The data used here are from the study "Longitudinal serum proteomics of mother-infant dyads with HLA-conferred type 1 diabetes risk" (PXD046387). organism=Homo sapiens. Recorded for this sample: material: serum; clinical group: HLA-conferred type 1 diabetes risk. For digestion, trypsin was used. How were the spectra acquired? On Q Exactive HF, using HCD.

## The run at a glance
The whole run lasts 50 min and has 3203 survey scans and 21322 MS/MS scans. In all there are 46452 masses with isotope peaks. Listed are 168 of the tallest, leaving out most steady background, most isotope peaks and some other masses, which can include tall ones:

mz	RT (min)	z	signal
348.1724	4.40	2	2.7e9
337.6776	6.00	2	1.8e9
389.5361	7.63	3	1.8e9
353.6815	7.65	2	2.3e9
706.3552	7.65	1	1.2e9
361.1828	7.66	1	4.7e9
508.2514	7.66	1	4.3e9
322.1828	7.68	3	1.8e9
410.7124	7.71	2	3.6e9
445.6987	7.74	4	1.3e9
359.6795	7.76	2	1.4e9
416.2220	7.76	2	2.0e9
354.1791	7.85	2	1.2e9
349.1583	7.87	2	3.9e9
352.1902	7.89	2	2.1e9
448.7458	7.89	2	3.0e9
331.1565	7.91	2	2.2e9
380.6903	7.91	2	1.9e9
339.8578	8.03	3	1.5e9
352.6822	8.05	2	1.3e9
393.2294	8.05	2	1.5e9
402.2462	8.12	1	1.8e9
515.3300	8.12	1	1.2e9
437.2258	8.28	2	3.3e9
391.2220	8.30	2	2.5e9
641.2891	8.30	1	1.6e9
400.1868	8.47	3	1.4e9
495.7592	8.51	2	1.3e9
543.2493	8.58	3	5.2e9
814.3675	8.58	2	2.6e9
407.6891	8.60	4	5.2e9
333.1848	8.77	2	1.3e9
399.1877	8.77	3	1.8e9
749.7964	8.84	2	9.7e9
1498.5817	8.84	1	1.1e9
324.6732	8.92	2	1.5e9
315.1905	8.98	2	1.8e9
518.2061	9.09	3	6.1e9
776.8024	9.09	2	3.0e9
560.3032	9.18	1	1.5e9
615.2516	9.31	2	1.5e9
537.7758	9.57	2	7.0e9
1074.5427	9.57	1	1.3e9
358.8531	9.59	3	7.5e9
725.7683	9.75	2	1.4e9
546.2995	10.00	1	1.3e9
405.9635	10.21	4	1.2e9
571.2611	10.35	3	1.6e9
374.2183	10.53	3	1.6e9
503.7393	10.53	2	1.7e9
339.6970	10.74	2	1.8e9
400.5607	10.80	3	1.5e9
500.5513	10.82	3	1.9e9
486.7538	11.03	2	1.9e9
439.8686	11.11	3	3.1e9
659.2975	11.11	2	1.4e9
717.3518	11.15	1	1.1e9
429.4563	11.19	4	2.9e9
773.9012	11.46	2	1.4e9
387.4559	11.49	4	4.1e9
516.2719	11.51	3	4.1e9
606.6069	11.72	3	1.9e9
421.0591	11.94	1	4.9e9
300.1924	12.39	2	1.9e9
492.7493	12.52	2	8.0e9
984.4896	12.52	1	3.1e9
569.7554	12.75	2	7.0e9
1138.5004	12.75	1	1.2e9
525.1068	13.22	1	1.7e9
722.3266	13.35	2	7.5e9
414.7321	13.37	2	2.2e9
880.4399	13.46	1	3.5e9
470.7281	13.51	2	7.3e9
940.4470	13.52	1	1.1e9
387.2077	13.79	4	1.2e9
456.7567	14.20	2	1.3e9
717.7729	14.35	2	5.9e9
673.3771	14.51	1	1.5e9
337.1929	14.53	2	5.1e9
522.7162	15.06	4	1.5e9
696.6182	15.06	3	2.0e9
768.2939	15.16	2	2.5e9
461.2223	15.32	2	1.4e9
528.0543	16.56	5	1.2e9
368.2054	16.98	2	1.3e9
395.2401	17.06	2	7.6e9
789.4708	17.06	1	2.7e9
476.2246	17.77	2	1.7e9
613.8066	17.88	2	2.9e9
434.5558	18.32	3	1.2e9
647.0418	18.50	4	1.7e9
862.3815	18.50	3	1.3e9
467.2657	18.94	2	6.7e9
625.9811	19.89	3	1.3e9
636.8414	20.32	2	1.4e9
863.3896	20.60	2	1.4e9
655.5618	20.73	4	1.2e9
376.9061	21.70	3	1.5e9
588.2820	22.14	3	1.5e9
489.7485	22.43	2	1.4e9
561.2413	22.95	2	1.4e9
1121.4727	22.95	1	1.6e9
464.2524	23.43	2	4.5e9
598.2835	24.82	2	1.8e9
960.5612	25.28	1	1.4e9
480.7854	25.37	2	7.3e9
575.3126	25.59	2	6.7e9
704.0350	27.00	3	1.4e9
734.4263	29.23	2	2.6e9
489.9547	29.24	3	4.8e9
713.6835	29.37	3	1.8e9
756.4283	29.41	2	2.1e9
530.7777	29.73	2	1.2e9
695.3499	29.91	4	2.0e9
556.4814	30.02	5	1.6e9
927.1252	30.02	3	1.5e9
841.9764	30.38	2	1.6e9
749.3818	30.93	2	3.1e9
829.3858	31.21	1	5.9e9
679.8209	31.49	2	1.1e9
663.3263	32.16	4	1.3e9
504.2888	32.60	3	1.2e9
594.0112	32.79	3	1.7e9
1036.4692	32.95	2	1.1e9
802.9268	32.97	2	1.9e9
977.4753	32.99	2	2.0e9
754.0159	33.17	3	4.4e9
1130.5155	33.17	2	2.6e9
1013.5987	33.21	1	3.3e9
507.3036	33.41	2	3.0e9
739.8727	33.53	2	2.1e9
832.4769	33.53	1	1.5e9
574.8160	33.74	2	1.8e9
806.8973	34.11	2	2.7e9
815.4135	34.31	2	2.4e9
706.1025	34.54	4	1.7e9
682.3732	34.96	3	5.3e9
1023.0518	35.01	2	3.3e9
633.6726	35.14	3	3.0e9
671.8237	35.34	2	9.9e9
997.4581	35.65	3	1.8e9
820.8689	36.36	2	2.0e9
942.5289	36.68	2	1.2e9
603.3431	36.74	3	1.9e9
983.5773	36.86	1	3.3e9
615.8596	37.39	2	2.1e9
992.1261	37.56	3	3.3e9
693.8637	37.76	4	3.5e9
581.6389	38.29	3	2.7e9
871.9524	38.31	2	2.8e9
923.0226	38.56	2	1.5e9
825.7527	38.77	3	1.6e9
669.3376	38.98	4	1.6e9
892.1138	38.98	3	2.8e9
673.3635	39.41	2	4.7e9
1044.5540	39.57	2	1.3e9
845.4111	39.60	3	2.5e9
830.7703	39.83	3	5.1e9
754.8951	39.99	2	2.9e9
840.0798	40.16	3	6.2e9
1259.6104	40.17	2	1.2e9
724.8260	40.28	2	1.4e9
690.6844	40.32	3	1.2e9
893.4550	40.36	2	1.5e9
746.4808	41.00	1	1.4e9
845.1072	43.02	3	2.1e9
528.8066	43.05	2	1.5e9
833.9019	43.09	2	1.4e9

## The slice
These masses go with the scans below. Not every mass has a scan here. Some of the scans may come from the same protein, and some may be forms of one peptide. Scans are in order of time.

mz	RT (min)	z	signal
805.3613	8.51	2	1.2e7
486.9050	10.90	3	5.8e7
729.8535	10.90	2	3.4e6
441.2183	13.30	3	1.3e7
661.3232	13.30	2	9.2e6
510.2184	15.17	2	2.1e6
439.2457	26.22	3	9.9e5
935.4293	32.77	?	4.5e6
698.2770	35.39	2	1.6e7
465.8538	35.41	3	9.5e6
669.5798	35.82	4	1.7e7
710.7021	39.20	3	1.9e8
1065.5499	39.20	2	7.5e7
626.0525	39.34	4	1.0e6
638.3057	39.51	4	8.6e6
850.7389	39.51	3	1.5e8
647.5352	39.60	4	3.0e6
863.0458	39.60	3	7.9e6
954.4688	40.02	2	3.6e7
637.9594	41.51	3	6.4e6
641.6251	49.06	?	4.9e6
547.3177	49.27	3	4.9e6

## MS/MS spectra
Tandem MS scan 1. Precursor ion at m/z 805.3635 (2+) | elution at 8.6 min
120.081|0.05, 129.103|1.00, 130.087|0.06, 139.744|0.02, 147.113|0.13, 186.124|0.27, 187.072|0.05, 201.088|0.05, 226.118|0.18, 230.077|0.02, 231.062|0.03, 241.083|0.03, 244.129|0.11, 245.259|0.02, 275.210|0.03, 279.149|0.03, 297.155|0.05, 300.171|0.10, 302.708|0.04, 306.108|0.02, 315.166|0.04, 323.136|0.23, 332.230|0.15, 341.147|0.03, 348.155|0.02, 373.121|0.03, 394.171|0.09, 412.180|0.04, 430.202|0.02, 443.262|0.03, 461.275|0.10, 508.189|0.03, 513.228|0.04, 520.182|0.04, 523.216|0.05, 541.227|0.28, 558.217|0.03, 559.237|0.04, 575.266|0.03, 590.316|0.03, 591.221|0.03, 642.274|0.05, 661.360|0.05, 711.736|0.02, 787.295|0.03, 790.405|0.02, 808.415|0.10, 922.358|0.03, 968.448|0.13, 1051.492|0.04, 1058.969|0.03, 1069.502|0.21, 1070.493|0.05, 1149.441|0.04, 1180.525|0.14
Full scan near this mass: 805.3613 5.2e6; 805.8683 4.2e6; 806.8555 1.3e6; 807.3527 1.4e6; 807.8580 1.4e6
Peak identities: {"129.10": "y1-H2O", "541.23": "b5", "1069.50": "y9", "332.23": "y3", "1180.53": "y10", "968.45": "y8", "147.11": "y1", "461.28": "y4", "808.42": "y7", "130.09": "y1-NH3", "297.16": "EGK-H2O internal", "661.36": "y6", "523.22": "b5-H2O", "642.27": "b6", "187.07": "b2", "120.08": "immonium F", "1051.49": "y9-H2O", "513.23": "a5", "315.17": "EGK internal", "1149.44": "b10", "412.18": "b4-H2O", "443.26": "y4-H2O", "590.32": "y5", "275.21": "y2", "508.19": "C[Carbamidomethyl]FAE internal", "373.12": "E[Dehydrated]TC[Carbamidomethyl] internal", "790.41": "y7-H2O", "430.20": "b4", "348.16": "FAE internal"}
Top hit: ADDKE[Dehydrated]TC[Carbamidomethyl]FAEEGKK
Chance of being right: 0.40
Other contenders: ADD[Dehydrated]KETC[Carbamidomethyl]FAEEGKK (0.40); ADDKET[Dehydrated]C[Carbamidomethyl]FAEEGKK (0.10)
Source protein: Albumin (ALB, P02768)

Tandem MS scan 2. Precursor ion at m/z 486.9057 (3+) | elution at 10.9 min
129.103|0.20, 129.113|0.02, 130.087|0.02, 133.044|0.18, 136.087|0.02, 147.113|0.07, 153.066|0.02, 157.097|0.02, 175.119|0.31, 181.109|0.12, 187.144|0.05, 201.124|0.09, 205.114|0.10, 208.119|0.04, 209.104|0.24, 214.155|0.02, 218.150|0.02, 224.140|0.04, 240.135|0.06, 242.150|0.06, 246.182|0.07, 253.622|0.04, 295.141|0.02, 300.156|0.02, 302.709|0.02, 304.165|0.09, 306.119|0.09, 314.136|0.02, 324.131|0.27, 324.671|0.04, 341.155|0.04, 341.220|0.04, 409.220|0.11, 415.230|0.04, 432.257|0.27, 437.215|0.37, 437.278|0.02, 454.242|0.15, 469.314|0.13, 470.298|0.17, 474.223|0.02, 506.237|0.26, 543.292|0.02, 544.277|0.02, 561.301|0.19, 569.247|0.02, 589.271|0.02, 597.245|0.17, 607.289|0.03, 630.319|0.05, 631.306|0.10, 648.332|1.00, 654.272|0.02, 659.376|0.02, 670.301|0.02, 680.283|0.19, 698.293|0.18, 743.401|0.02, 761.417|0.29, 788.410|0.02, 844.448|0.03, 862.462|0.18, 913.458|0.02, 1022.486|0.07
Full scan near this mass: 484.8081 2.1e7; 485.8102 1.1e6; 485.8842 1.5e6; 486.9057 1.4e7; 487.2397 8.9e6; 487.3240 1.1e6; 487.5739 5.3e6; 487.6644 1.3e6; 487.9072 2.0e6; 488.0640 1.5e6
Peak identities: {"648.33": "y5", "437.22": "b4", "175.12": "y1", "761.42": "y6", "432.26": "y3", "324.13": "b3", "209.10": "b2", "561.30": "y4", "680.28": "b6-H2O", "698.29": "b6", "862.46": "y7", "133.04": "immonium C(cam)", "597.25": "b5", "181.11": "a2", "409.22": "a4", "631.31": "y5-NH3", "201.12": "LS internal", "304.17": "y2", "306.12": "b3-H2O", "1022.49": "y8", "630.32": "y5-H2O", "415.23": "y3-NH3", "208.12": "y3-NH3^2+", "324.67": "y5^2+", "844.45": "y7-H2O", "543.29": "y4-H2O", "670.30": "a6", "743.40": "y6-H2O", "569.25": "a5", "544.28": "y4-NH3", "129.11": "immonium R", "474.22": "SEKE internal", "300.16": "ADI internal"}
Top hit: HADIC[Carbamidomethyl]TLSEKER
Chance of being right: 0.99
Source protein: Albumin (ALB, P02768)

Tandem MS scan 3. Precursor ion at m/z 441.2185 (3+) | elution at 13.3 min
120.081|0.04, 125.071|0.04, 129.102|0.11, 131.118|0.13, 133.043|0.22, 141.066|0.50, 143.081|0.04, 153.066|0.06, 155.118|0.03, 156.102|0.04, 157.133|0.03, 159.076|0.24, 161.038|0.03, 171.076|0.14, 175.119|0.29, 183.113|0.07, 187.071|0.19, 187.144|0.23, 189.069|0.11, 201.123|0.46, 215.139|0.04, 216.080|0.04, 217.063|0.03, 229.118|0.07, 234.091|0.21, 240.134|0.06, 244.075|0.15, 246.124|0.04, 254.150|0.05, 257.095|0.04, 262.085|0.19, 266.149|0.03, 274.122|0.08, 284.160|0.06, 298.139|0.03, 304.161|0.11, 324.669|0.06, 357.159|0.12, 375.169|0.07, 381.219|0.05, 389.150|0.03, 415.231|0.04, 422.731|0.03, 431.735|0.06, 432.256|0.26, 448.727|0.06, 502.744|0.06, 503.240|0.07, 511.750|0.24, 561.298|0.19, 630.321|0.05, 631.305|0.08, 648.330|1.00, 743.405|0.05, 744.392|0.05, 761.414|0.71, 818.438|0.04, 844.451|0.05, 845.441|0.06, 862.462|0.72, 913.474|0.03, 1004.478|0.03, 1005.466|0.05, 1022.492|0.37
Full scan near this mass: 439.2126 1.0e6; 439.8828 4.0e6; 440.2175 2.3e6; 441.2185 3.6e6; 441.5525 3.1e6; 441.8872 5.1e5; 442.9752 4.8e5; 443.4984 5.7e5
Relative to scan 2, this peptide measures about 137.06 Da lighter. The peaks in common include that scan's y2, y3, y4, y5, y5^2+, y6, y7 and y8. Moved by the same mass: that scan's b3 to 187.07 (b2 here).
Peak identities: {"648.33": "y5", "862.46": "y7", "761.41": "y6", "201.12": "LS internal", "1022.49": "y8", "175.12": "y1", "432.26": "y3", "511.75": "y8^2+", "159.08": "a2", "187.14": "TL-CO internal", "133.04": "immonium C(cam)", "234.09": "C[Carbamidomethyl]T-CO internal", "187.07": "b2", "262.09": "C[Carbamidomethyl]T internal", "561.30": "y4", "244.08": "C[Carbamidomethyl]T-H2O internal", "357.16": "IC[Carbamidomethyl]T-H2O internal", "304.16": "y2", "274.12": "IC[Carbamidomethyl] internal", "631.31": "y5-NH3", "503.24": "y8-NH3^2+", "183.11": "LS-H2O internal", "229.12": "DI internal", "375.17": "IC[Carbamidomethyl]T internal", "431.74": "y7^2+", "324.67": "y5^2+", "845.44": "y7-NH3", "502.74": "y8-H2O^2+", "744.39": "y6-NH3", "844.45": "y7-H2O", "630.32": "y5-H2O", "743.41": "y6-H2O", "1005.47": "y8-NH3", "215.14": "TL internal", "415.23": "y3-NH3", "422.73": "y7-H2O^2+", "389.15": "DIC[Carbamidomethyl] internal", "1004.48": "y8-H2O"}
Top hit: ADIC[Carbamidomethyl]TLSEKER
Chance of being right: 0.99
Source protein: Albumin (ALB, P02768)

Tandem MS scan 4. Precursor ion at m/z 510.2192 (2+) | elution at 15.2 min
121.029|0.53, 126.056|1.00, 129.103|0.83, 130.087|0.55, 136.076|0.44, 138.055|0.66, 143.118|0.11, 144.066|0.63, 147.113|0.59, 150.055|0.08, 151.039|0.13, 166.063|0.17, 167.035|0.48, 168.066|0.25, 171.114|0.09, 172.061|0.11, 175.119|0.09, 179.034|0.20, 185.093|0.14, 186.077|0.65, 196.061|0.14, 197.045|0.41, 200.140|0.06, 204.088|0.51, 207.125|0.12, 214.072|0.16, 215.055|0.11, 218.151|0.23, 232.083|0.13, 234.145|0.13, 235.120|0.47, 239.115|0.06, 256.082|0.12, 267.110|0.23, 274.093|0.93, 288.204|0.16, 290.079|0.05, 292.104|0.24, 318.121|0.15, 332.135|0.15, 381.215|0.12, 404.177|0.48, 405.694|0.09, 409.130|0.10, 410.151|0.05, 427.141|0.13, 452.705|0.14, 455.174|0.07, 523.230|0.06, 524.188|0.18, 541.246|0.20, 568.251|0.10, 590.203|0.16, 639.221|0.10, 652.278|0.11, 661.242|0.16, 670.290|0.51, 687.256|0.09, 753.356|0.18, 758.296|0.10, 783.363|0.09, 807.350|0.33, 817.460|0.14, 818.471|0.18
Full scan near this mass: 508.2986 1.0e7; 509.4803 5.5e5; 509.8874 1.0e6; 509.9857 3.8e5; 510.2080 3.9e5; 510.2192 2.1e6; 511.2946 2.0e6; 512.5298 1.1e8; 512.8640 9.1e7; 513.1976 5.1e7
Peak identities: {"129.10": "y1-H2O", "147.11": "y1", "130.09": "y1-NH3", "670.29": "y5", "404.18": "y6^2+", "136.08": "immonium Y", "807.35": "y6", "218.15": "y2", "541.25": "y4", "590.20": "HEC[Carbamidomethyl]Y internal", "332.14": "b3-H2O", "185.09": "a2", "452.71": "y7^2+", "427.14": "HEC[Carbamidomethyl] internal", "381.22": "y3", "652.28": "y5-H2O", "409.13": "HEC[Carbamidomethyl]-H2O internal", "758.30": "PHEC[Carbamidomethyl]YA internal", "639.22": "b5", "687.26": "PHEC[Carbamidomethyl]Y internal", "200.14": "y2-H2O"}
Top hit: DPHEC[Carbamidomethyl]YAK
Chance of being right: 0.90
Source protein: Albumin (ALB, P02768)

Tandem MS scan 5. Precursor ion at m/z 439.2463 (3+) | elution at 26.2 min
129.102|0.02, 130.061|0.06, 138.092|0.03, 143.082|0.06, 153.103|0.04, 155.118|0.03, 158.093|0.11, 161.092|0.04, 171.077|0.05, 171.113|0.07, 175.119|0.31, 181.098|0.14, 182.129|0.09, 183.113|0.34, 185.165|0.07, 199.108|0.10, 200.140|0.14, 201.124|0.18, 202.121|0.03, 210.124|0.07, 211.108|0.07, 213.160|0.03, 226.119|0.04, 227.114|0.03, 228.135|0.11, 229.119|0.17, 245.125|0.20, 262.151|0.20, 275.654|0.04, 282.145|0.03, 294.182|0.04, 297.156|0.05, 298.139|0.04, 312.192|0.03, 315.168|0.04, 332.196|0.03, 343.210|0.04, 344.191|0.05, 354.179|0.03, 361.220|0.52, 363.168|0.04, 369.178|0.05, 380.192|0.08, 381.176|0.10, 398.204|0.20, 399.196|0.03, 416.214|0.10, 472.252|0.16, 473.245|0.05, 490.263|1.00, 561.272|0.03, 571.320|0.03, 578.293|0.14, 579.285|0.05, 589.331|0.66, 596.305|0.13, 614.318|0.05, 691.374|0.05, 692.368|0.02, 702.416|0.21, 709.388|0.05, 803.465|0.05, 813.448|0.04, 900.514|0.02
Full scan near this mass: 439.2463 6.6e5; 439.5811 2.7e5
Peak identities: {"490.26": "y4", "589.33": "y5", "361.22": "y3", "175.12": "y1", "702.42": "y6", "398.20": "b4-H2O", "262.15": "y2", "245.13": "y2-NH3", "201.12": "VE-CO internal", "229.12": "VE internal", "472.25": "y4-H2O", "200.14": "a2", "181.10": "TP-H2O internal", "596.31": "b6-H2O", "158.09": "y1-NH3", "228.14": "b2", "416.21": "b4", "199.11": "TP internal", "185.17": "LV-CO internal", "211.11": "b2-NH3", "210.12": "b2-H2O", "171.11": "TP-CO internal", "803.47": "y7", "297.16": "b3-H2O", "709.39": "b7-H2O", "344.19": "y3-NH3", "614.32": "b6", "294.18": "PTL-H2O internal", "298.14": "b3-NH3", "343.21": "y3-H2O", "315.17": "b3", "213.16": "LV internal", "571.32": "y5-H2O", "312.19": "PTL internal", "900.51": "y8"}
Top hit: QVSTPTLVEVSR
Chance of being right: 0.99
Source protein: Albumin (ALB, P02768)

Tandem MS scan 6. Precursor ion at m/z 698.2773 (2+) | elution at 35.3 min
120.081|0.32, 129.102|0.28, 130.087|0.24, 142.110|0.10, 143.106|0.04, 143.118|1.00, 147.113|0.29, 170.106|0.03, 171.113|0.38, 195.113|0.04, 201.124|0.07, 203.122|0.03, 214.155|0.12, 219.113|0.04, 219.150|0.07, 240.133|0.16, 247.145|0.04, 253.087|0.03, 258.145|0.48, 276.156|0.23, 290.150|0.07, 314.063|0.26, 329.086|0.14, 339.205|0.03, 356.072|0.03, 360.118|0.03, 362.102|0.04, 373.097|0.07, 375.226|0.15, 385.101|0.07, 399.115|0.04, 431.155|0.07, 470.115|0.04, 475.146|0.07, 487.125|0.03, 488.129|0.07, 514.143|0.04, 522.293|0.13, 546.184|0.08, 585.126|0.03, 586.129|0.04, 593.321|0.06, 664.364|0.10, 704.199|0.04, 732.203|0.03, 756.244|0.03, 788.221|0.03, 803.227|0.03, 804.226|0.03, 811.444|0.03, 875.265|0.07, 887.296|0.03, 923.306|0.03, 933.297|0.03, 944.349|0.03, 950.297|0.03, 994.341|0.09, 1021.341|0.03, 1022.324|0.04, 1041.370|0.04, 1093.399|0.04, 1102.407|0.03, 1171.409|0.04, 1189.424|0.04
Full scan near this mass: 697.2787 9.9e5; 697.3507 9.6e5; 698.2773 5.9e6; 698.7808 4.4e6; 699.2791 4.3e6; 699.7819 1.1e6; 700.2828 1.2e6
Peak identities: {"143.12": "a2", "258.15": "y2-H2O", "171.11": "b2", "120.08": "immonium F", "147.11": "y1", "129.10": "y1-H2O", "130.09": "y1-NH3", "276.16": "y2", "375.23": "y3", "522.29": "y4", "664.36": "y6", "219.15": "FV-CO internal", "290.15": "FAA internal", "593.32": "y5", "219.11": "FA internal", "247.15": "FV internal", "585.13": "b5", "811.44": "y7", "1102.41": "b10-H2O", "803.23": "b7", "1021.34": "b9"}
Top hit: AVMDDFAAFVEK, carrying an iron(III) ion in place of three protons (+52.911 Da) at an undetermined site
Chance of being right: 0.90
Source protein: Albumin (ALB, P02768)

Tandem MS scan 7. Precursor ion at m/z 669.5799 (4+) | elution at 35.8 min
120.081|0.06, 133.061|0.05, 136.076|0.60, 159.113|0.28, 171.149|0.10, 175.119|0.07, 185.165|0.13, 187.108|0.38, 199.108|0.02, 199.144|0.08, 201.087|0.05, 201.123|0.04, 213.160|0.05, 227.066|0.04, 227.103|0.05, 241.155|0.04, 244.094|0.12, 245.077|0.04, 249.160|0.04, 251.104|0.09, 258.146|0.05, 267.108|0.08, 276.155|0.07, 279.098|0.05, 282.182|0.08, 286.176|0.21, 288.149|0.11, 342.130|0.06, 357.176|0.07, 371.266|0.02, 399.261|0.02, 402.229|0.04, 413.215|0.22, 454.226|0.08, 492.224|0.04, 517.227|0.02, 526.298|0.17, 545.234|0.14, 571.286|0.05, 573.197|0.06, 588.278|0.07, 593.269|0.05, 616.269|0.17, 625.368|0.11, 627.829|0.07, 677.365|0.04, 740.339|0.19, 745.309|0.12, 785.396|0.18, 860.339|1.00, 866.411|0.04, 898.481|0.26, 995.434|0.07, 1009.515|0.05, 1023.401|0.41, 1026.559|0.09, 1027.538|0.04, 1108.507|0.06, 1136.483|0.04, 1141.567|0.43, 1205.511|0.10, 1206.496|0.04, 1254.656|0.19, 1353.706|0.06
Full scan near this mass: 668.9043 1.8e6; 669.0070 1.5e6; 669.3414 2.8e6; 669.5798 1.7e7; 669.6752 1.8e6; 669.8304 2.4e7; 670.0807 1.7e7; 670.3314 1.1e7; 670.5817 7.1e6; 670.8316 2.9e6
Peak identities: {"860.34": "b7", "136.08": "immonium Y", "1141.57": "y9", "1023.40": "b8", "187.11": "SV internal", "159.11": "SV-CO internal", "898.48": "y7", "413.22": "y3", "286.18": "SVV internal", "1254.66": "y10", "785.40": "y6", "526.30": "y4", "616.27": "b5", "545.23": "b4", "185.17": "VL-CO internal", "244.09": "N[Deamidated]Q internal", "745.31": "b6", "288.15": "b2", "625.37": "y5", "171.15": "VV-CO internal", "1205.51": "b10-H2O", "251.10": "DY-CO internal", "199.14": "VV internal", "267.11": "HE internal", "357.18": "LN[Deamidated]Q internal", "276.16": "y2", "588.28": "a5", "627.83": "y10^2+", "1353.71": "y11", "573.20": "PC[Carbamidomethyl]AED internal", "279.10": "DY internal", "571.29": "y9^2+", "213.16": "VL internal", "1009.52": "y8-NH3", "258.15": "y2-H2O", "201.09": "AE internal", "227.07": "ED-H2O internal", "1136.48": "b9", "245.08": "ED internal", "201.12": "LS internal", "1206.50": "b10-NH3", "677.37": "y11^2+", "399.26": "LSVV internal"}
Top hit: RMPC[Carbamidomethyl]AEDYLSVVLN[Deamidated]QLC[Carbamidomethyl]VLHEK
Chance of being right: 0.50
Other contenders: RMPC[Carbamidomethyl]AEDYLSVVLNQ[Deamidated]LC[Carbamidomethyl]VLHEK (0.50)
Source protein: Albumin (ALB, P02768)

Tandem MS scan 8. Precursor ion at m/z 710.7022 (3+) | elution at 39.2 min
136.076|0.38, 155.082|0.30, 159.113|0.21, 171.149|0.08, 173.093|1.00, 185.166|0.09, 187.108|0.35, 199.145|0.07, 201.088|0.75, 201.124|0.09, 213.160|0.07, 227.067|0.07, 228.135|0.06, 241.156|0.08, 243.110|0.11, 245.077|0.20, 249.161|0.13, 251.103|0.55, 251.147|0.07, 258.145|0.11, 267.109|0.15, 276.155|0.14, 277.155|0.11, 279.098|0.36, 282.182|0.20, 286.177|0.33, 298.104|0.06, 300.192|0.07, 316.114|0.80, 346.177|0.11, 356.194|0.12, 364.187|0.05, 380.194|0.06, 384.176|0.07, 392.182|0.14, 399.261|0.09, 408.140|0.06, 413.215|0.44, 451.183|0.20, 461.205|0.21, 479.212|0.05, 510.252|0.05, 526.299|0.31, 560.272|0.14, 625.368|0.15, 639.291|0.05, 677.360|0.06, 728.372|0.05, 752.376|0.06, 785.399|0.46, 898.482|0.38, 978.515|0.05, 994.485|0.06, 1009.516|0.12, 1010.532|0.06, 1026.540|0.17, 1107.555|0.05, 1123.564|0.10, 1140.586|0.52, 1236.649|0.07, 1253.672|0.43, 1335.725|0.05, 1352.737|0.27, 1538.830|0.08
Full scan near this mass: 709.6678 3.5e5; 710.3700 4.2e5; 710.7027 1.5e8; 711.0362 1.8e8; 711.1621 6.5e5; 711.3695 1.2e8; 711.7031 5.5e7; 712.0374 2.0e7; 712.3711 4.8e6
Peak identities: {"173.09": "a2", "316.11": "b3", "201.09": "b2", "251.10": "DY-CO internal", "1140.59": "y9", "785.40": "y6", "413.22": "y3", "1253.67": "y10", "136.08": "immonium Y", "898.48": "y7", "279.10": "DY internal", "187.11": "SV internal", "286.18": "SVV internal", "526.30": "y4", "1352.74": "y11", "159.11": "SV-CO internal", "245.08": "ED internal", "282.18": "LSV-H2O internal", "1026.54": "y8", "625.37": "y5", "267.11": "HE internal", "392.18": "DYL internal", "276.16": "y2", "249.16": "YL-CO internal", "1009.52": "y8-NH3", "356.19": "LNQ internal", "258.15": "y2-H2O", "346.18": "YLS-H2O internal", "277.16": "YL internal", "243.11": "NQ internal", "1123.56": "y9-NH3", "185.17": "VL-CO internal", "201.12": "LS internal", "399.26": "LSVV internal", "1538.83": "y13", "171.15": "VV-CO internal", "300.19": "LSV internal", "199.15": "VV internal", "227.07": "ED-H2O internal", "213.16": "VL internal", "1236.65": "y10-NH3", "408.14": "EDY internal", "380.19": "LHE internal", "298.10": "b3-H2O", "228.14": "LN internal", "364.19": "YLS internal", "479.21": "DYLS internal", "510.25": "C[Carbamidomethyl]VLH internal"}
Top hit: AEDYLSVVLNQLC[Carbamidomethyl]VLHEK
Chance of being right: 0.99
Source protein: Albumin (ALB, P02768)

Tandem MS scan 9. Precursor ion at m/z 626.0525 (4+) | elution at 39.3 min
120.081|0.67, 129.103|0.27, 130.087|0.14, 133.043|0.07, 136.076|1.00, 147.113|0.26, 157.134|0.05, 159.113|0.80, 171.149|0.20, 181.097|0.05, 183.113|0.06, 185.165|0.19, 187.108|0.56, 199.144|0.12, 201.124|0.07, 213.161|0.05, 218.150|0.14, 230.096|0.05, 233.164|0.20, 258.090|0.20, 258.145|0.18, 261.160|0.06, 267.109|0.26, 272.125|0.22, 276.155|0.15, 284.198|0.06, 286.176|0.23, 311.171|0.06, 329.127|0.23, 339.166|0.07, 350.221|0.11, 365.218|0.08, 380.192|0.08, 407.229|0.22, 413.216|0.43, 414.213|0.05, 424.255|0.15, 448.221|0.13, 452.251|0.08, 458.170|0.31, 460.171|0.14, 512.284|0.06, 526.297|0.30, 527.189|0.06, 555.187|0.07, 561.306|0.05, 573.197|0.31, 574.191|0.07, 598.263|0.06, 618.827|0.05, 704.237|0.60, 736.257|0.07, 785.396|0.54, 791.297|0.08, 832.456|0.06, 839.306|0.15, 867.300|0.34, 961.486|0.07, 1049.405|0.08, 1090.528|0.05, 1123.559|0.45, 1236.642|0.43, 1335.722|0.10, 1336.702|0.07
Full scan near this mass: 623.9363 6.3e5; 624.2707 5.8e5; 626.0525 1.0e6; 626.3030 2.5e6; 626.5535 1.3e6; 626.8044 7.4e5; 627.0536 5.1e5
Relative to scan 8, the neutral mass is about 371.10 Da heavier. Shared peaks include that scan's y2, y3, y4 and y6.
Peak identities: {"136.08": "immonium Y", "159.11": "SV-CO internal", "704.24": "b6", "187.11": "SV internal", "785.40": "y6", "1123.56": "y9", "413.22": "y3", "1236.64": "y10", "867.30": "b7", "573.20": "PC[Carbamidomethyl]AED internal", "458.17": "PC[Carbamidomethyl]AE internal", "526.30": "y4", "129.10": "y1-H2O", "267.11": "HE internal", "147.11": "y1", "286.18": "SVV internal", "329.13": "PC[Carbamidomethyl]A internal", "258.09": "PC[Carbamidomethyl] internal", "171.15": "VV-CO internal", "185.17": "VL-CO internal", "258.15": "y2-H2O", "276.16": "y2", "839.31": "a7", "460.17": "b4", "130.09": "y1-NH3", "199.14": "VV internal", "350.22": "VLH internal", "1335.72": "y11", "380.19": "LHE internal", "1049.41": "b9-H2O", "452.25": "LN[Ammonia-loss]QL internal", "201.12": "LS internal", "133.04": "immonium C(cam)", "339.17": "LN[Ammonia-loss]Q internal", "736.26": "PC[Carbamidomethyl]AEDY internal", "183.11": "LS-H2O internal", "618.83": "y10^2+", "230.10": "PC[Carbamidomethyl]-CO internal", "213.16": "VL internal"}
Top hit: MPC[Carbamidomethyl]AEDYLSVVLN[Ammonia-loss]QLC[Carbamidomethyl]VLHEK
Chance of being right: 0.55
Other contenders: MPC[Carbamidomethyl]AEDYLSVVLNQ[Ammonia-loss]LC[Carbamidomethyl]VLHEK (0.20); anything else (0.25)
Source protein: Albumin (ALB, P02768), if the peptide is right

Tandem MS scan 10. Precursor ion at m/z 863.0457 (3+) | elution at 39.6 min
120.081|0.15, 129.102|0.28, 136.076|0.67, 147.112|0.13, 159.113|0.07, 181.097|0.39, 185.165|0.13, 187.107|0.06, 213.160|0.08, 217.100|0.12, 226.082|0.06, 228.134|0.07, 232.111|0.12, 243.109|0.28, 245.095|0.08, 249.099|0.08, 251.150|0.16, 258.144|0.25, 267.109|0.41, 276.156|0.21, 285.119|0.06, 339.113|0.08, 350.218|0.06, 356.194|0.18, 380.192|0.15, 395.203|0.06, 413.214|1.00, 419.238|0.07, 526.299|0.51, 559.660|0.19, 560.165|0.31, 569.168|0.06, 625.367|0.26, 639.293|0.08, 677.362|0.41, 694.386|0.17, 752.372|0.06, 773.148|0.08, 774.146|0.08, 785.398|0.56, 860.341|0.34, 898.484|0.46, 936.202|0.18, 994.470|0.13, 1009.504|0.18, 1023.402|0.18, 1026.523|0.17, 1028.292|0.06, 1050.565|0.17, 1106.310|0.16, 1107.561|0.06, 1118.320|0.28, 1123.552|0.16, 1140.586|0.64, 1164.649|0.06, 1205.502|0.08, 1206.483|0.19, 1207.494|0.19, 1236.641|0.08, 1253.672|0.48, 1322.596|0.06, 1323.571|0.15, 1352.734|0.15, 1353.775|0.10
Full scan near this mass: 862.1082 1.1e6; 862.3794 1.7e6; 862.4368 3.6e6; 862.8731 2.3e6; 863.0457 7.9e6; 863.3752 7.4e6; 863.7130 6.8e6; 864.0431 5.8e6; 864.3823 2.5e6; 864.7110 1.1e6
Compared with scan 8, this peptide measures about 457.03 Da heavier. Recurring here: scan 8's y3, y4, y5, y6, y7, y9, y10 and y11. Shifted by that mass: scan 8's b3 to 773.15 (b6 here).
Peak identities: {"413.21": "y3", "136.08": "immonium Y", "1140.59": "y9", "785.40": "y6", "526.30": "y4", "1253.67": "y10", "898.48": "y7", "267.11": "HE internal", "181.10": "b2-CH4SO", "243.11": "NQ internal", "129.10": "y1-H2O", "1118.32": "b9-H2O", "625.37": "y5", "258.14": "y2-H2O", "276.16": "y2", "356.19": "LNQ internal", "1009.50": "y8-NH3", "936.20": "b7", "1123.55": "y9-NH3", "251.15": "LH internal", "1352.73": "y11", "380.19": "LHE internal", "185.17": "VL-CO internal", "147.11": "y1", "217.10": "a2", "1236.64": "y10-NH3", "245.10": "b2", "774.15": "b6 iso1", "249.10": "HE-H2O internal", "773.15": "b6", "213.16": "VL internal", "228.13": "LN internal", "159.11": "SV-CO internal", "187.11": "SV internal", "395.20": "y3-H2O", "350.22": "VLH internal"}
Top hit: M[Oxidation]PC[Carbamidomethyl]AEDYLSVVLNQLC[Carbamidomethyl]VLHEK and an iron(III) ion in place of three protons (+52.911 Da), position not fixed by the fragments
Chance of being right: 0.85
Other contenders: anything else (0.15)
Source protein: Albumin (ALB, P02768)

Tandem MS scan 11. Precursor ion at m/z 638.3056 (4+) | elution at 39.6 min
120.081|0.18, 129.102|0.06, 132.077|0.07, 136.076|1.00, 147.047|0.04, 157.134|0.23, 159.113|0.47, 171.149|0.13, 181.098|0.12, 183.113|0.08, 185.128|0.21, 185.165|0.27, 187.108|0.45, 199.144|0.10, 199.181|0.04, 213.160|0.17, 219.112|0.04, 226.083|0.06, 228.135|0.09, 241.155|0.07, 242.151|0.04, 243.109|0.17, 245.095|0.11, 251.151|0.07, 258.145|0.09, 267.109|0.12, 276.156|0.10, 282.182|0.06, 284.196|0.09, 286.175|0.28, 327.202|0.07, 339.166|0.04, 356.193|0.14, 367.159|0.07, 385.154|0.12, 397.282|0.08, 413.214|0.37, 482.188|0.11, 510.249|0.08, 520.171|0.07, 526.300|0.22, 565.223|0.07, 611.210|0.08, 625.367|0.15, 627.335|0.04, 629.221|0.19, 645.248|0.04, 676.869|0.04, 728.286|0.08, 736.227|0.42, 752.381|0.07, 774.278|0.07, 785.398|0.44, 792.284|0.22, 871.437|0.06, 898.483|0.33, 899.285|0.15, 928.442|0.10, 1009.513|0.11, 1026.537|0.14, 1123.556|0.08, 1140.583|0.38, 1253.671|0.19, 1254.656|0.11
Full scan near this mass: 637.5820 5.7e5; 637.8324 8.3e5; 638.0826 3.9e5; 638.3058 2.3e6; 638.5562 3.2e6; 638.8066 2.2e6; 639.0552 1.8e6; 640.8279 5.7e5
Relative to scan 8, the neutral mass is about 420.11 Da heavier. Shared peaks include scan 8's y3, y4, y5, y6, y7, y8, y9 and y10. Moved by the same mass: that scan's b3 to 736.23 (b6 here).
Peak identities: {"136.08": "immonium Y", "159.11": "SV-CO internal", "187.11": "SV internal", "785.40": "y6", "736.23": "b6", "1140.58": "y9", "413.21": "y3", "898.48": "y7", "286.18": "SVV internal", "185.17": "VL-CO internal", "526.30": "y4", "1253.67": "y10", "213.16": "VL internal", "243.11": "NQ internal", "899.29": "b7", "625.37": "y5", "1026.54": "y8", "356.19": "LNQ internal", "171.15": "VV-CO internal", "267.11": "HE internal", "1009.51": "y8-NH3", "276.16": "y2", "199.14": "VV internal", "228.14": "LN internal", "258.15": "y2-H2O", "510.25": "C[Carbamidomethyl]VLH internal", "1123.56": "y9-NH3", "251.15": "LH internal", "327.20": "VLN internal", "129.10": "y1-H2O", "627.34": "y10^2+", "242.15": "QL internal", "676.87": "y11^2+"}
Top hit: M[Dioxidation]PC[Carbamidomethyl]AEDYLSVVLNQLC[Carbamidomethyl]VLHEK
Chance of being right: 0.85
Other contenders: anything else (0.15)
Source protein: Albumin (ALB, P02768)

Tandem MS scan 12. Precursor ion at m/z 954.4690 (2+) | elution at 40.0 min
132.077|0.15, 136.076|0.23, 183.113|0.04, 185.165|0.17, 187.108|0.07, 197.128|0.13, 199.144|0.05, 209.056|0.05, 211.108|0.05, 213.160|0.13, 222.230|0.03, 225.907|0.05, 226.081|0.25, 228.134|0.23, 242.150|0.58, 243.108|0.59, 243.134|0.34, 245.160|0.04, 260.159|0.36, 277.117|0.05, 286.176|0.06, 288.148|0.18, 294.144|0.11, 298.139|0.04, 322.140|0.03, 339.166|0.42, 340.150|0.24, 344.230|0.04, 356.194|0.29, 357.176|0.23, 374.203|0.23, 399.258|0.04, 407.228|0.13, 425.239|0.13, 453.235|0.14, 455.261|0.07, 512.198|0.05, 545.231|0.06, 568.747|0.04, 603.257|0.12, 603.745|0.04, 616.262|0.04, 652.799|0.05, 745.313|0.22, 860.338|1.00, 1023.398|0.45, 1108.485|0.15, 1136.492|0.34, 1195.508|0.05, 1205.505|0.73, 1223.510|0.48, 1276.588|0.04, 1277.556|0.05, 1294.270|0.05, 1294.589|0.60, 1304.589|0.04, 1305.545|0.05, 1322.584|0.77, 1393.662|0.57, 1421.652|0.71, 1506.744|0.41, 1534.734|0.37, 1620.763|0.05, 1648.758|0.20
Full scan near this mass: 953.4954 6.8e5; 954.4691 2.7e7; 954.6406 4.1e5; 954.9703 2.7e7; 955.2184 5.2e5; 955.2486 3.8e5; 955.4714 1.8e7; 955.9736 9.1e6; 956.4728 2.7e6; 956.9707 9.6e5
Peak identities: {"860.34": "b7", "1322.58": "b11", "1205.51": "b10-H2O", "1421.65": "b12", "1294.59": "a11", "243.11": "NQ internal", "242.15": "y2-H2O", "1393.66": "a12", "1223.51": "b10", "1023.40": "b8", "1506.74": "a13", "1534.73": "b13", "260.16": "y2", "1136.49": "b9", "243.13": "y2-NH3", "356.19": "y3-H2O", "228.13": "LN internal", "374.20": "y3", "136.08": "immonium Y", "357.18": "y3-NH3", "745.31": "b6", "1648.76": "b14", "288.15": "b2", "185.17": "VL-CO internal", "1108.49": "a9", "213.16": "VL internal", "603.26": "b10-H2O^2+", "187.11": "SV internal", "455.26": "VLNQ internal", "545.23": "b4", "286.18": "SVV internal", "1305.55": "b11-NH3", "652.80": "b11-H2O^2+", "512.20": "b8^2+", "199.14": "VV internal", "568.75": "b9^2+", "399.26": "LSVV internal", "603.75": "b10-NH3^2+", "616.26": "b5", "1304.59": "b11-H2O"}
Top hit: RMPC[Carbamidomethyl]AEDYLSVVLNQL
Chance of being right: 0.99
Source protein: Albumin (ALB, P02768)

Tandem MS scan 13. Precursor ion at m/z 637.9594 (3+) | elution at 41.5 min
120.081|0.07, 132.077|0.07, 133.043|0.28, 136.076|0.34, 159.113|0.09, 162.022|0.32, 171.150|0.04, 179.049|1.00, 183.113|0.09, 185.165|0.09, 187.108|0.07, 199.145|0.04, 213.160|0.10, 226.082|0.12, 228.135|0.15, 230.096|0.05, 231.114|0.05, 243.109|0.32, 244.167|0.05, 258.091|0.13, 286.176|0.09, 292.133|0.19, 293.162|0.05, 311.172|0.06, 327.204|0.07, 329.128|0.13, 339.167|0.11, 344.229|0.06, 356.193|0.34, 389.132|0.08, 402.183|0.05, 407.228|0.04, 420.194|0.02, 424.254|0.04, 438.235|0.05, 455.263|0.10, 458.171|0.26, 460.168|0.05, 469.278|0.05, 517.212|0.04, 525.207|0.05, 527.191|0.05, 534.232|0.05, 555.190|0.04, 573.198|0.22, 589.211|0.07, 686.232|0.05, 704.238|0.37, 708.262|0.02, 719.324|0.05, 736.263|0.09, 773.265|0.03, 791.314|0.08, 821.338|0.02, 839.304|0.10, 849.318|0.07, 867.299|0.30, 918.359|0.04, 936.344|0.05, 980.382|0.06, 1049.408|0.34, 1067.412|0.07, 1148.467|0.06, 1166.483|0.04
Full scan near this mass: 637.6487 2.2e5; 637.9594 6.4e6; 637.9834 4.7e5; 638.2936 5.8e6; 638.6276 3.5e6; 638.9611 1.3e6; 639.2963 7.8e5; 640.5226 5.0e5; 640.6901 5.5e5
Peak identities: {"179.05": "y1", "704.24": "b6", "356.19": "LNQ internal", "136.08": "immonium Y", "1049.41": "b9-H2O", "243.11": "NQ internal", "867.30": "b7", "133.04": "immonium C(cam)", "458.17": "PC[Carbamidomethyl]AE internal", "573.20": "PC[Carbamidomethyl]AED internal", "292.13": "y2", "228.14": "LN internal", "329.13": "PC[Carbamidomethyl]A internal", "258.09": "PC[Carbamidomethyl] internal", "213.16": "VL internal", "839.30": "a7", "455.26": "VLNQ internal", "159.11": "SV-CO internal", "286.18": "SVV internal", "185.17": "VL-CO internal", "736.26": "PC[Carbamidomethyl]AEDY internal", "389.13": "b3", "589.21": "b5", "327.20": "VLN internal", "187.11": "SV internal", "1067.41": "b9", "980.38": "b8", "1148.47": "b10-H2O", "469.28": "LNQL internal", "460.17": "b4", "230.10": "PC[Carbamidomethyl]-CO internal", "402.18": "y3-H2O", "686.23": "b6-H2O", "534.23": "y4", "199.15": "VV internal", "1166.48": "b10", "171.15": "VV-CO internal", "517.21": "y4-NH3", "420.19": "y3"}
Top hit: MPC[Carbamidomethyl]AEDYLSVVLNQLC[Carbamidomethyl]
Chance of being right: 0.99
Source protein: Albumin (ALB, P02768)

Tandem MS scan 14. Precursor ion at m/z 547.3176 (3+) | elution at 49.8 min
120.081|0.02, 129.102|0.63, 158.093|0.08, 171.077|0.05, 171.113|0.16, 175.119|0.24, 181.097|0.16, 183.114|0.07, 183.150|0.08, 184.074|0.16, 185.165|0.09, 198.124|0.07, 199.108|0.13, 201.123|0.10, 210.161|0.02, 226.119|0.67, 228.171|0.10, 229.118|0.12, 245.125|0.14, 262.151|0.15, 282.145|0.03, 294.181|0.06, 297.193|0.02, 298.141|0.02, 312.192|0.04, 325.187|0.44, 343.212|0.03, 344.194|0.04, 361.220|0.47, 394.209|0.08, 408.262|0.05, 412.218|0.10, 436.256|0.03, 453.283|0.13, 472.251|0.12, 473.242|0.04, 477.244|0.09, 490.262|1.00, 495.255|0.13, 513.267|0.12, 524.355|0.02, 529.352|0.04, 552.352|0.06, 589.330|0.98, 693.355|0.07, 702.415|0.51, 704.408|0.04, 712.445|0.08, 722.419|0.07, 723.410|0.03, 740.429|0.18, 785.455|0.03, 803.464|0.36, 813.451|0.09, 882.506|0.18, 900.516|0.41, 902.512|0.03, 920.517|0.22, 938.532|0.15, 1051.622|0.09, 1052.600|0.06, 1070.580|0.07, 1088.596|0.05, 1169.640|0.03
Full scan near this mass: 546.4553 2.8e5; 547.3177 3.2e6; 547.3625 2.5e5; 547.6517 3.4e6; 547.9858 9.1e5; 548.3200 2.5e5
Against scan 5, the neutral mass is about 324.21 Da heavier. Recurring here: scan 5's y1, y2, y3, y4, y5, y6, y7 and y8. Shifted by that mass: that scan's b2 to 552.35 (b5 here), b4 to 740.43 (b7 here), b6 to 938.53 (b9 here).
Peak identities: {"490.26": "y4", "589.33": "y5", "226.12": "PQ internal", "702.42": "y6", "361.22": "y3", "325.19": "VPQ internal", "900.52": "y8", "803.46": "y7", "175.12": "y1", "920.52": "b9-H2O", "740.43": "b7", "882.51": "y8-H2O", "181.10": "TP-H2O internal", "171.11": "TP-CO internal", "938.53": "b9", "262.15": "y2", "245.13": "y2-NH3", "199.11": "TP internal", "453.28": "b4", "513.27": "PQVST internal", "229.12": "VE internal", "472.25": "y4-H2O", "228.17": "b2", "412.22": "PQVS internal", "201.12": "VE-CO internal", "1051.62": "b10", "158.09": "y1-NH3", "1070.58": "y10-H2O", "198.12": "PQ-CO internal", "722.42": "b7-H2O", "552.35": "b5", "294.18": "PTL-H2O internal", "1088.60": "y10", "344.19": "y3-NH3", "312.19": "PTL internal", "785.46": "y7-H2O", "723.41": "b7-NH3", "436.26": "b4-NH3", "343.21": "y3-H2O", "524.36": "a5", "210.16": "b2-H2O"}
Top hit: KVPQVSTPTLVEVSR
Chance of being right: 0.99
Source protein: Albumin (ALB, P02768)

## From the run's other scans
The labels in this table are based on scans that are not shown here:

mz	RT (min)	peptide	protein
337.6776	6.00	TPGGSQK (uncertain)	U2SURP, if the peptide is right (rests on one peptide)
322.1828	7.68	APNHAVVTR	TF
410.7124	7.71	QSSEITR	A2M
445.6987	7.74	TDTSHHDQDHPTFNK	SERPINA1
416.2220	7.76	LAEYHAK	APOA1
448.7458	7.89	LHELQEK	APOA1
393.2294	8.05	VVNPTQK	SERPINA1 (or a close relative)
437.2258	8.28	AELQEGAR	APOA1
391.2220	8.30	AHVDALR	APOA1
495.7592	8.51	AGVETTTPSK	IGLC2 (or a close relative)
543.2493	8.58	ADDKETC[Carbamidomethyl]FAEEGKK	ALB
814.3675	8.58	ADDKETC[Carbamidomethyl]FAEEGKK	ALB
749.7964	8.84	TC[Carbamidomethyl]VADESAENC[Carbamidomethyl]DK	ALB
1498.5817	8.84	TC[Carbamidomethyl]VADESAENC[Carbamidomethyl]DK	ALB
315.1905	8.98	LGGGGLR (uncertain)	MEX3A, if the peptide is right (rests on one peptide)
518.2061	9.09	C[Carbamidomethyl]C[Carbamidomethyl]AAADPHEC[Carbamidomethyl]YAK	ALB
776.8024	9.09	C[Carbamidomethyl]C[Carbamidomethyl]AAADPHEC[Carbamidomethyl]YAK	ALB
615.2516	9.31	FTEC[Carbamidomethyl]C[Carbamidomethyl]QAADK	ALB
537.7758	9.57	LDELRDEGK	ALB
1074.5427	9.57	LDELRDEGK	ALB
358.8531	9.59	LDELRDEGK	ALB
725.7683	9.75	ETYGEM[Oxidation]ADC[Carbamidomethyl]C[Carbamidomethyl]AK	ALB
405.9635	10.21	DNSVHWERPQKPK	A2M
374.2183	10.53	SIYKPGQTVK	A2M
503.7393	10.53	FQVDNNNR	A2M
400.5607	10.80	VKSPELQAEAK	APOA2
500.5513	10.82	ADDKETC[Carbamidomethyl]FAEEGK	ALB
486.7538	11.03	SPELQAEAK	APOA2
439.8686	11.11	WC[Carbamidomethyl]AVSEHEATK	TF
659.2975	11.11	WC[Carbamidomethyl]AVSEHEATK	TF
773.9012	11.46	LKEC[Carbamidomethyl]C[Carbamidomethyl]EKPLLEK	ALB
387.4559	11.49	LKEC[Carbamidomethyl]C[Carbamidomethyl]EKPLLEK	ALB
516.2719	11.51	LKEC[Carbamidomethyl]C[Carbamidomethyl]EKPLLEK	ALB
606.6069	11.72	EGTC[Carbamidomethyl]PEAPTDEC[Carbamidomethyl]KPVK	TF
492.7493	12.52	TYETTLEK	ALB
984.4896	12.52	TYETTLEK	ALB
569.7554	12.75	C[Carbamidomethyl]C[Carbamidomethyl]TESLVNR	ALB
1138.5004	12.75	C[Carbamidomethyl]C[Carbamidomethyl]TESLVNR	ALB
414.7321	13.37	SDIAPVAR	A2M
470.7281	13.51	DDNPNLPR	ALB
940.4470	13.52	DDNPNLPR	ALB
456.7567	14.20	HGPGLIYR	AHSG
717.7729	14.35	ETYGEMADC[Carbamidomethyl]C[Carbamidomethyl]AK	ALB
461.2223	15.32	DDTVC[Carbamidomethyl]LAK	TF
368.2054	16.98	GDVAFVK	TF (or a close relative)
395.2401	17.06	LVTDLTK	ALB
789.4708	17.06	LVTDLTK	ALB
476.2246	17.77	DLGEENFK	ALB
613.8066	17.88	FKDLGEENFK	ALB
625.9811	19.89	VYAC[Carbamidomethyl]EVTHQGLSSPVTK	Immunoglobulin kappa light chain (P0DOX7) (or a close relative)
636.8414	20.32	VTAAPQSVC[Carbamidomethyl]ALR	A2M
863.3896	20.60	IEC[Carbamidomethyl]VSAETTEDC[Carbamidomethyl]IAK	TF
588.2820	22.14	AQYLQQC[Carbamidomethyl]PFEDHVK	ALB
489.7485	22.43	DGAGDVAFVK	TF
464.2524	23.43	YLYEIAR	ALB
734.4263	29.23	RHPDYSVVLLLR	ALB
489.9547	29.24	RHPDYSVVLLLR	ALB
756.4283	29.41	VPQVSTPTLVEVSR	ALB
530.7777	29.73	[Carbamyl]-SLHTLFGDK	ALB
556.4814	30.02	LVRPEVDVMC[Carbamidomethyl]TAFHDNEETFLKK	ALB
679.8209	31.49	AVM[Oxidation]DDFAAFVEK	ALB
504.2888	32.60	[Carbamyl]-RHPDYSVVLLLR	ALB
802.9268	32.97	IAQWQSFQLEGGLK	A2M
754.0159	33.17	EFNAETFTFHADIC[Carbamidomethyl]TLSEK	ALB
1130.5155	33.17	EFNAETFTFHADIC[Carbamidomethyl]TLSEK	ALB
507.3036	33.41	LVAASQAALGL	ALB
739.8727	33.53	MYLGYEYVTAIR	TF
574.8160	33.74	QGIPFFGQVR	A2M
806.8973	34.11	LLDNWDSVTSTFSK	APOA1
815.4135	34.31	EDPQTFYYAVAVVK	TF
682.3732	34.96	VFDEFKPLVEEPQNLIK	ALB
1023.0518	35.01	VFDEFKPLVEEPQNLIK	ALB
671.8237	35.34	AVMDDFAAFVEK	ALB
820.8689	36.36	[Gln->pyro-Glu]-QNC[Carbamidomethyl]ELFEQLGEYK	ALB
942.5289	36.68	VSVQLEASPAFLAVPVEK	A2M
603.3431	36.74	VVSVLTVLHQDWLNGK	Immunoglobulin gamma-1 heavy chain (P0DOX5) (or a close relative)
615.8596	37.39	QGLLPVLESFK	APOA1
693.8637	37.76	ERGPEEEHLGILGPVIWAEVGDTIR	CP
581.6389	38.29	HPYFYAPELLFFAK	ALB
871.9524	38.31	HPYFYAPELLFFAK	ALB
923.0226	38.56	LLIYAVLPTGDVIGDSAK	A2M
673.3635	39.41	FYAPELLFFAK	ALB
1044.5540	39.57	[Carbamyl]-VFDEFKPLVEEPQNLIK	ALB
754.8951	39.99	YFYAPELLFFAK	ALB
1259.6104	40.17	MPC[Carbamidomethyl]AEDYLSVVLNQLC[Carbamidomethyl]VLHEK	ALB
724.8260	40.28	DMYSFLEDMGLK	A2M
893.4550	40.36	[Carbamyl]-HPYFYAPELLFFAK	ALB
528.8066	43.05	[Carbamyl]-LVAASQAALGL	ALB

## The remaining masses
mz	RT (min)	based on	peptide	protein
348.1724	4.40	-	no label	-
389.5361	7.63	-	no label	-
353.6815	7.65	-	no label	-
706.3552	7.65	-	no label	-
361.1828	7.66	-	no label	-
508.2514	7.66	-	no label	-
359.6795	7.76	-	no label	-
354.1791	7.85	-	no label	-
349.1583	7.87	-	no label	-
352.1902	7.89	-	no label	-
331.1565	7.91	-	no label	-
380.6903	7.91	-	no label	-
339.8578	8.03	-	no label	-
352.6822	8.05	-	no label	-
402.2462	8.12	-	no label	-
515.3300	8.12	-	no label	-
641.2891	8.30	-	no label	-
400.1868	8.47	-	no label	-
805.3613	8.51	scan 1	ADDKE[Dehydrated]TC[Carbamidomethyl]FAEEGKK (site uncertain)	ALB
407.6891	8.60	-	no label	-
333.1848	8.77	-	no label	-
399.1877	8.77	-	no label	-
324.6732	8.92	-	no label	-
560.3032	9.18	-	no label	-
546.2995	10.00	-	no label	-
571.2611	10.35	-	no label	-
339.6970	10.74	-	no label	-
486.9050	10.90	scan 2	HADIC[Carbamidomethyl]TLSEKER	ALB
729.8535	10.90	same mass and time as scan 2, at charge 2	HADIC[Carbamidomethyl]TLSEKER	ALB
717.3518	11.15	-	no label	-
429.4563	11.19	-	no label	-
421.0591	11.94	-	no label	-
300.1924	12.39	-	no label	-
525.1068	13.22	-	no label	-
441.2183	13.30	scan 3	ADIC[Carbamidomethyl]TLSEKER	ALB
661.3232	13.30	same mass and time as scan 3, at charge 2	ADIC[Carbamidomethyl]TLSEKER	ALB
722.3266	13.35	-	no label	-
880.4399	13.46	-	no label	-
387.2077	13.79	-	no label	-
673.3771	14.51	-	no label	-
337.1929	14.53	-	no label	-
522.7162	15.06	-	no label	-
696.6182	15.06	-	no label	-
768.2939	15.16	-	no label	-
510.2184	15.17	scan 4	DPHEC[Carbamidomethyl]YAK	ALB
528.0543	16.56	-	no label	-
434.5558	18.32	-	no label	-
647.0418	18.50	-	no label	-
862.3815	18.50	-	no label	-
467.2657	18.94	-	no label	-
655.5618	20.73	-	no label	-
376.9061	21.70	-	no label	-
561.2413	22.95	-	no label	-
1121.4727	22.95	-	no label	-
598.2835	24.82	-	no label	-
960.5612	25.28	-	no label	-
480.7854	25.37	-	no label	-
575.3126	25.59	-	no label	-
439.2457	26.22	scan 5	QVSTPTLVEVSR	ALB
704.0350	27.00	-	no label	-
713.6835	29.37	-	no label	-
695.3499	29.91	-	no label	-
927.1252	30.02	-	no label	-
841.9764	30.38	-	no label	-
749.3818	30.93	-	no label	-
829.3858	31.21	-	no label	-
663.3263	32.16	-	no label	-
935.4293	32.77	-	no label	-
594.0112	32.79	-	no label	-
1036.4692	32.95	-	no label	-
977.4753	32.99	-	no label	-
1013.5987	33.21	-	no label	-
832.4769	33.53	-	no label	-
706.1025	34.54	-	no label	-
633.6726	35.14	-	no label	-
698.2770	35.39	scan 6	AVMDDFAAFVEK, carrying an iron(III) ion in place of three protons (+52.911 Da) at an undetermined site	ALB
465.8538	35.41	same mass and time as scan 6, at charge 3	AVMDDFAAFVEK and an iron(III) ion in place of three protons (+52.911 Da), position not fixed by the fragments	ALB
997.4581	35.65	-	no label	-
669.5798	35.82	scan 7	RMPC[Carbamidomethyl]AEDYLSVVLN[Deamidated]QLC[Carbamidomethyl]VLHEK (site uncertain)	ALB
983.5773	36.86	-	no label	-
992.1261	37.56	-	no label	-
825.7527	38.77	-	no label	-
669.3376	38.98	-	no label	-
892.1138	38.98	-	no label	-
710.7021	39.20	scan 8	AEDYLSVVLNQLC[Carbamidomethyl]VLHEK	ALB
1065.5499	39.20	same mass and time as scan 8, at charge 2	AEDYLSVVLNQLC[Carbamidomethyl]VLHEK	ALB
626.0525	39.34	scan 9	MPC[Carbamidomethyl]AEDYLSVVLN[Ammonia-loss]QLC[Carbamidomethyl]VLHEK (uncertain)	ALB, if the peptide is right
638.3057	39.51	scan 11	M[Dioxidation]PC[Carbamidomethyl]AEDYLSVVLNQLC[Carbamidomethyl]VLHEK	ALB
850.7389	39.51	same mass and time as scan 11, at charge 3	M[Dioxidation]PC[Carbamidomethyl]AEDYLSVVLNQLC[Carbamidomethyl]VLHEK	ALB
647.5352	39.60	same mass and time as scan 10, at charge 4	M[Oxidation]PC[Carbamidomethyl]AEDYLSVVLNQLC[Carbamidomethyl]VLHEK, carrying an iron(III) ion in place of three protons (+52.911 Da) at an undetermined site	ALB
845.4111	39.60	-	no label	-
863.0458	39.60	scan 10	M[Oxidation]PC[Carbamidomethyl]AEDYLSVVLNQLC[Carbamidomethyl]VLHEK + an iron(III) ion in place of three protons (+52.911 Da) (site open)	ALB
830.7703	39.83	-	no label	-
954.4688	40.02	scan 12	RMPC[Carbamidomethyl]AEDYLSVVLNQL	ALB
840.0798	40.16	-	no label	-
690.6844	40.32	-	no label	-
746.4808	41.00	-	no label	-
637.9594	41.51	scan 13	MPC[Carbamidomethyl]AEDYLSVVLNQLC[Carbamidomethyl]	ALB
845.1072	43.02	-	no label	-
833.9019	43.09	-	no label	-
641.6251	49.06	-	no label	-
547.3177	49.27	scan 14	KVPQVSTPTLVEVSR	ALB

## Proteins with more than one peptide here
- Scans 1, 2, 3, 4, 5, 6, 7, 8, 10, 11, 12, 13 and 14: 12 peptides of Albumin (ALB, P02768). These scans cover residues 389-396, 438-452, 469-490, 534-545, 570-581 and 585-598 of its 609 residues. Scan 9 may belong here too.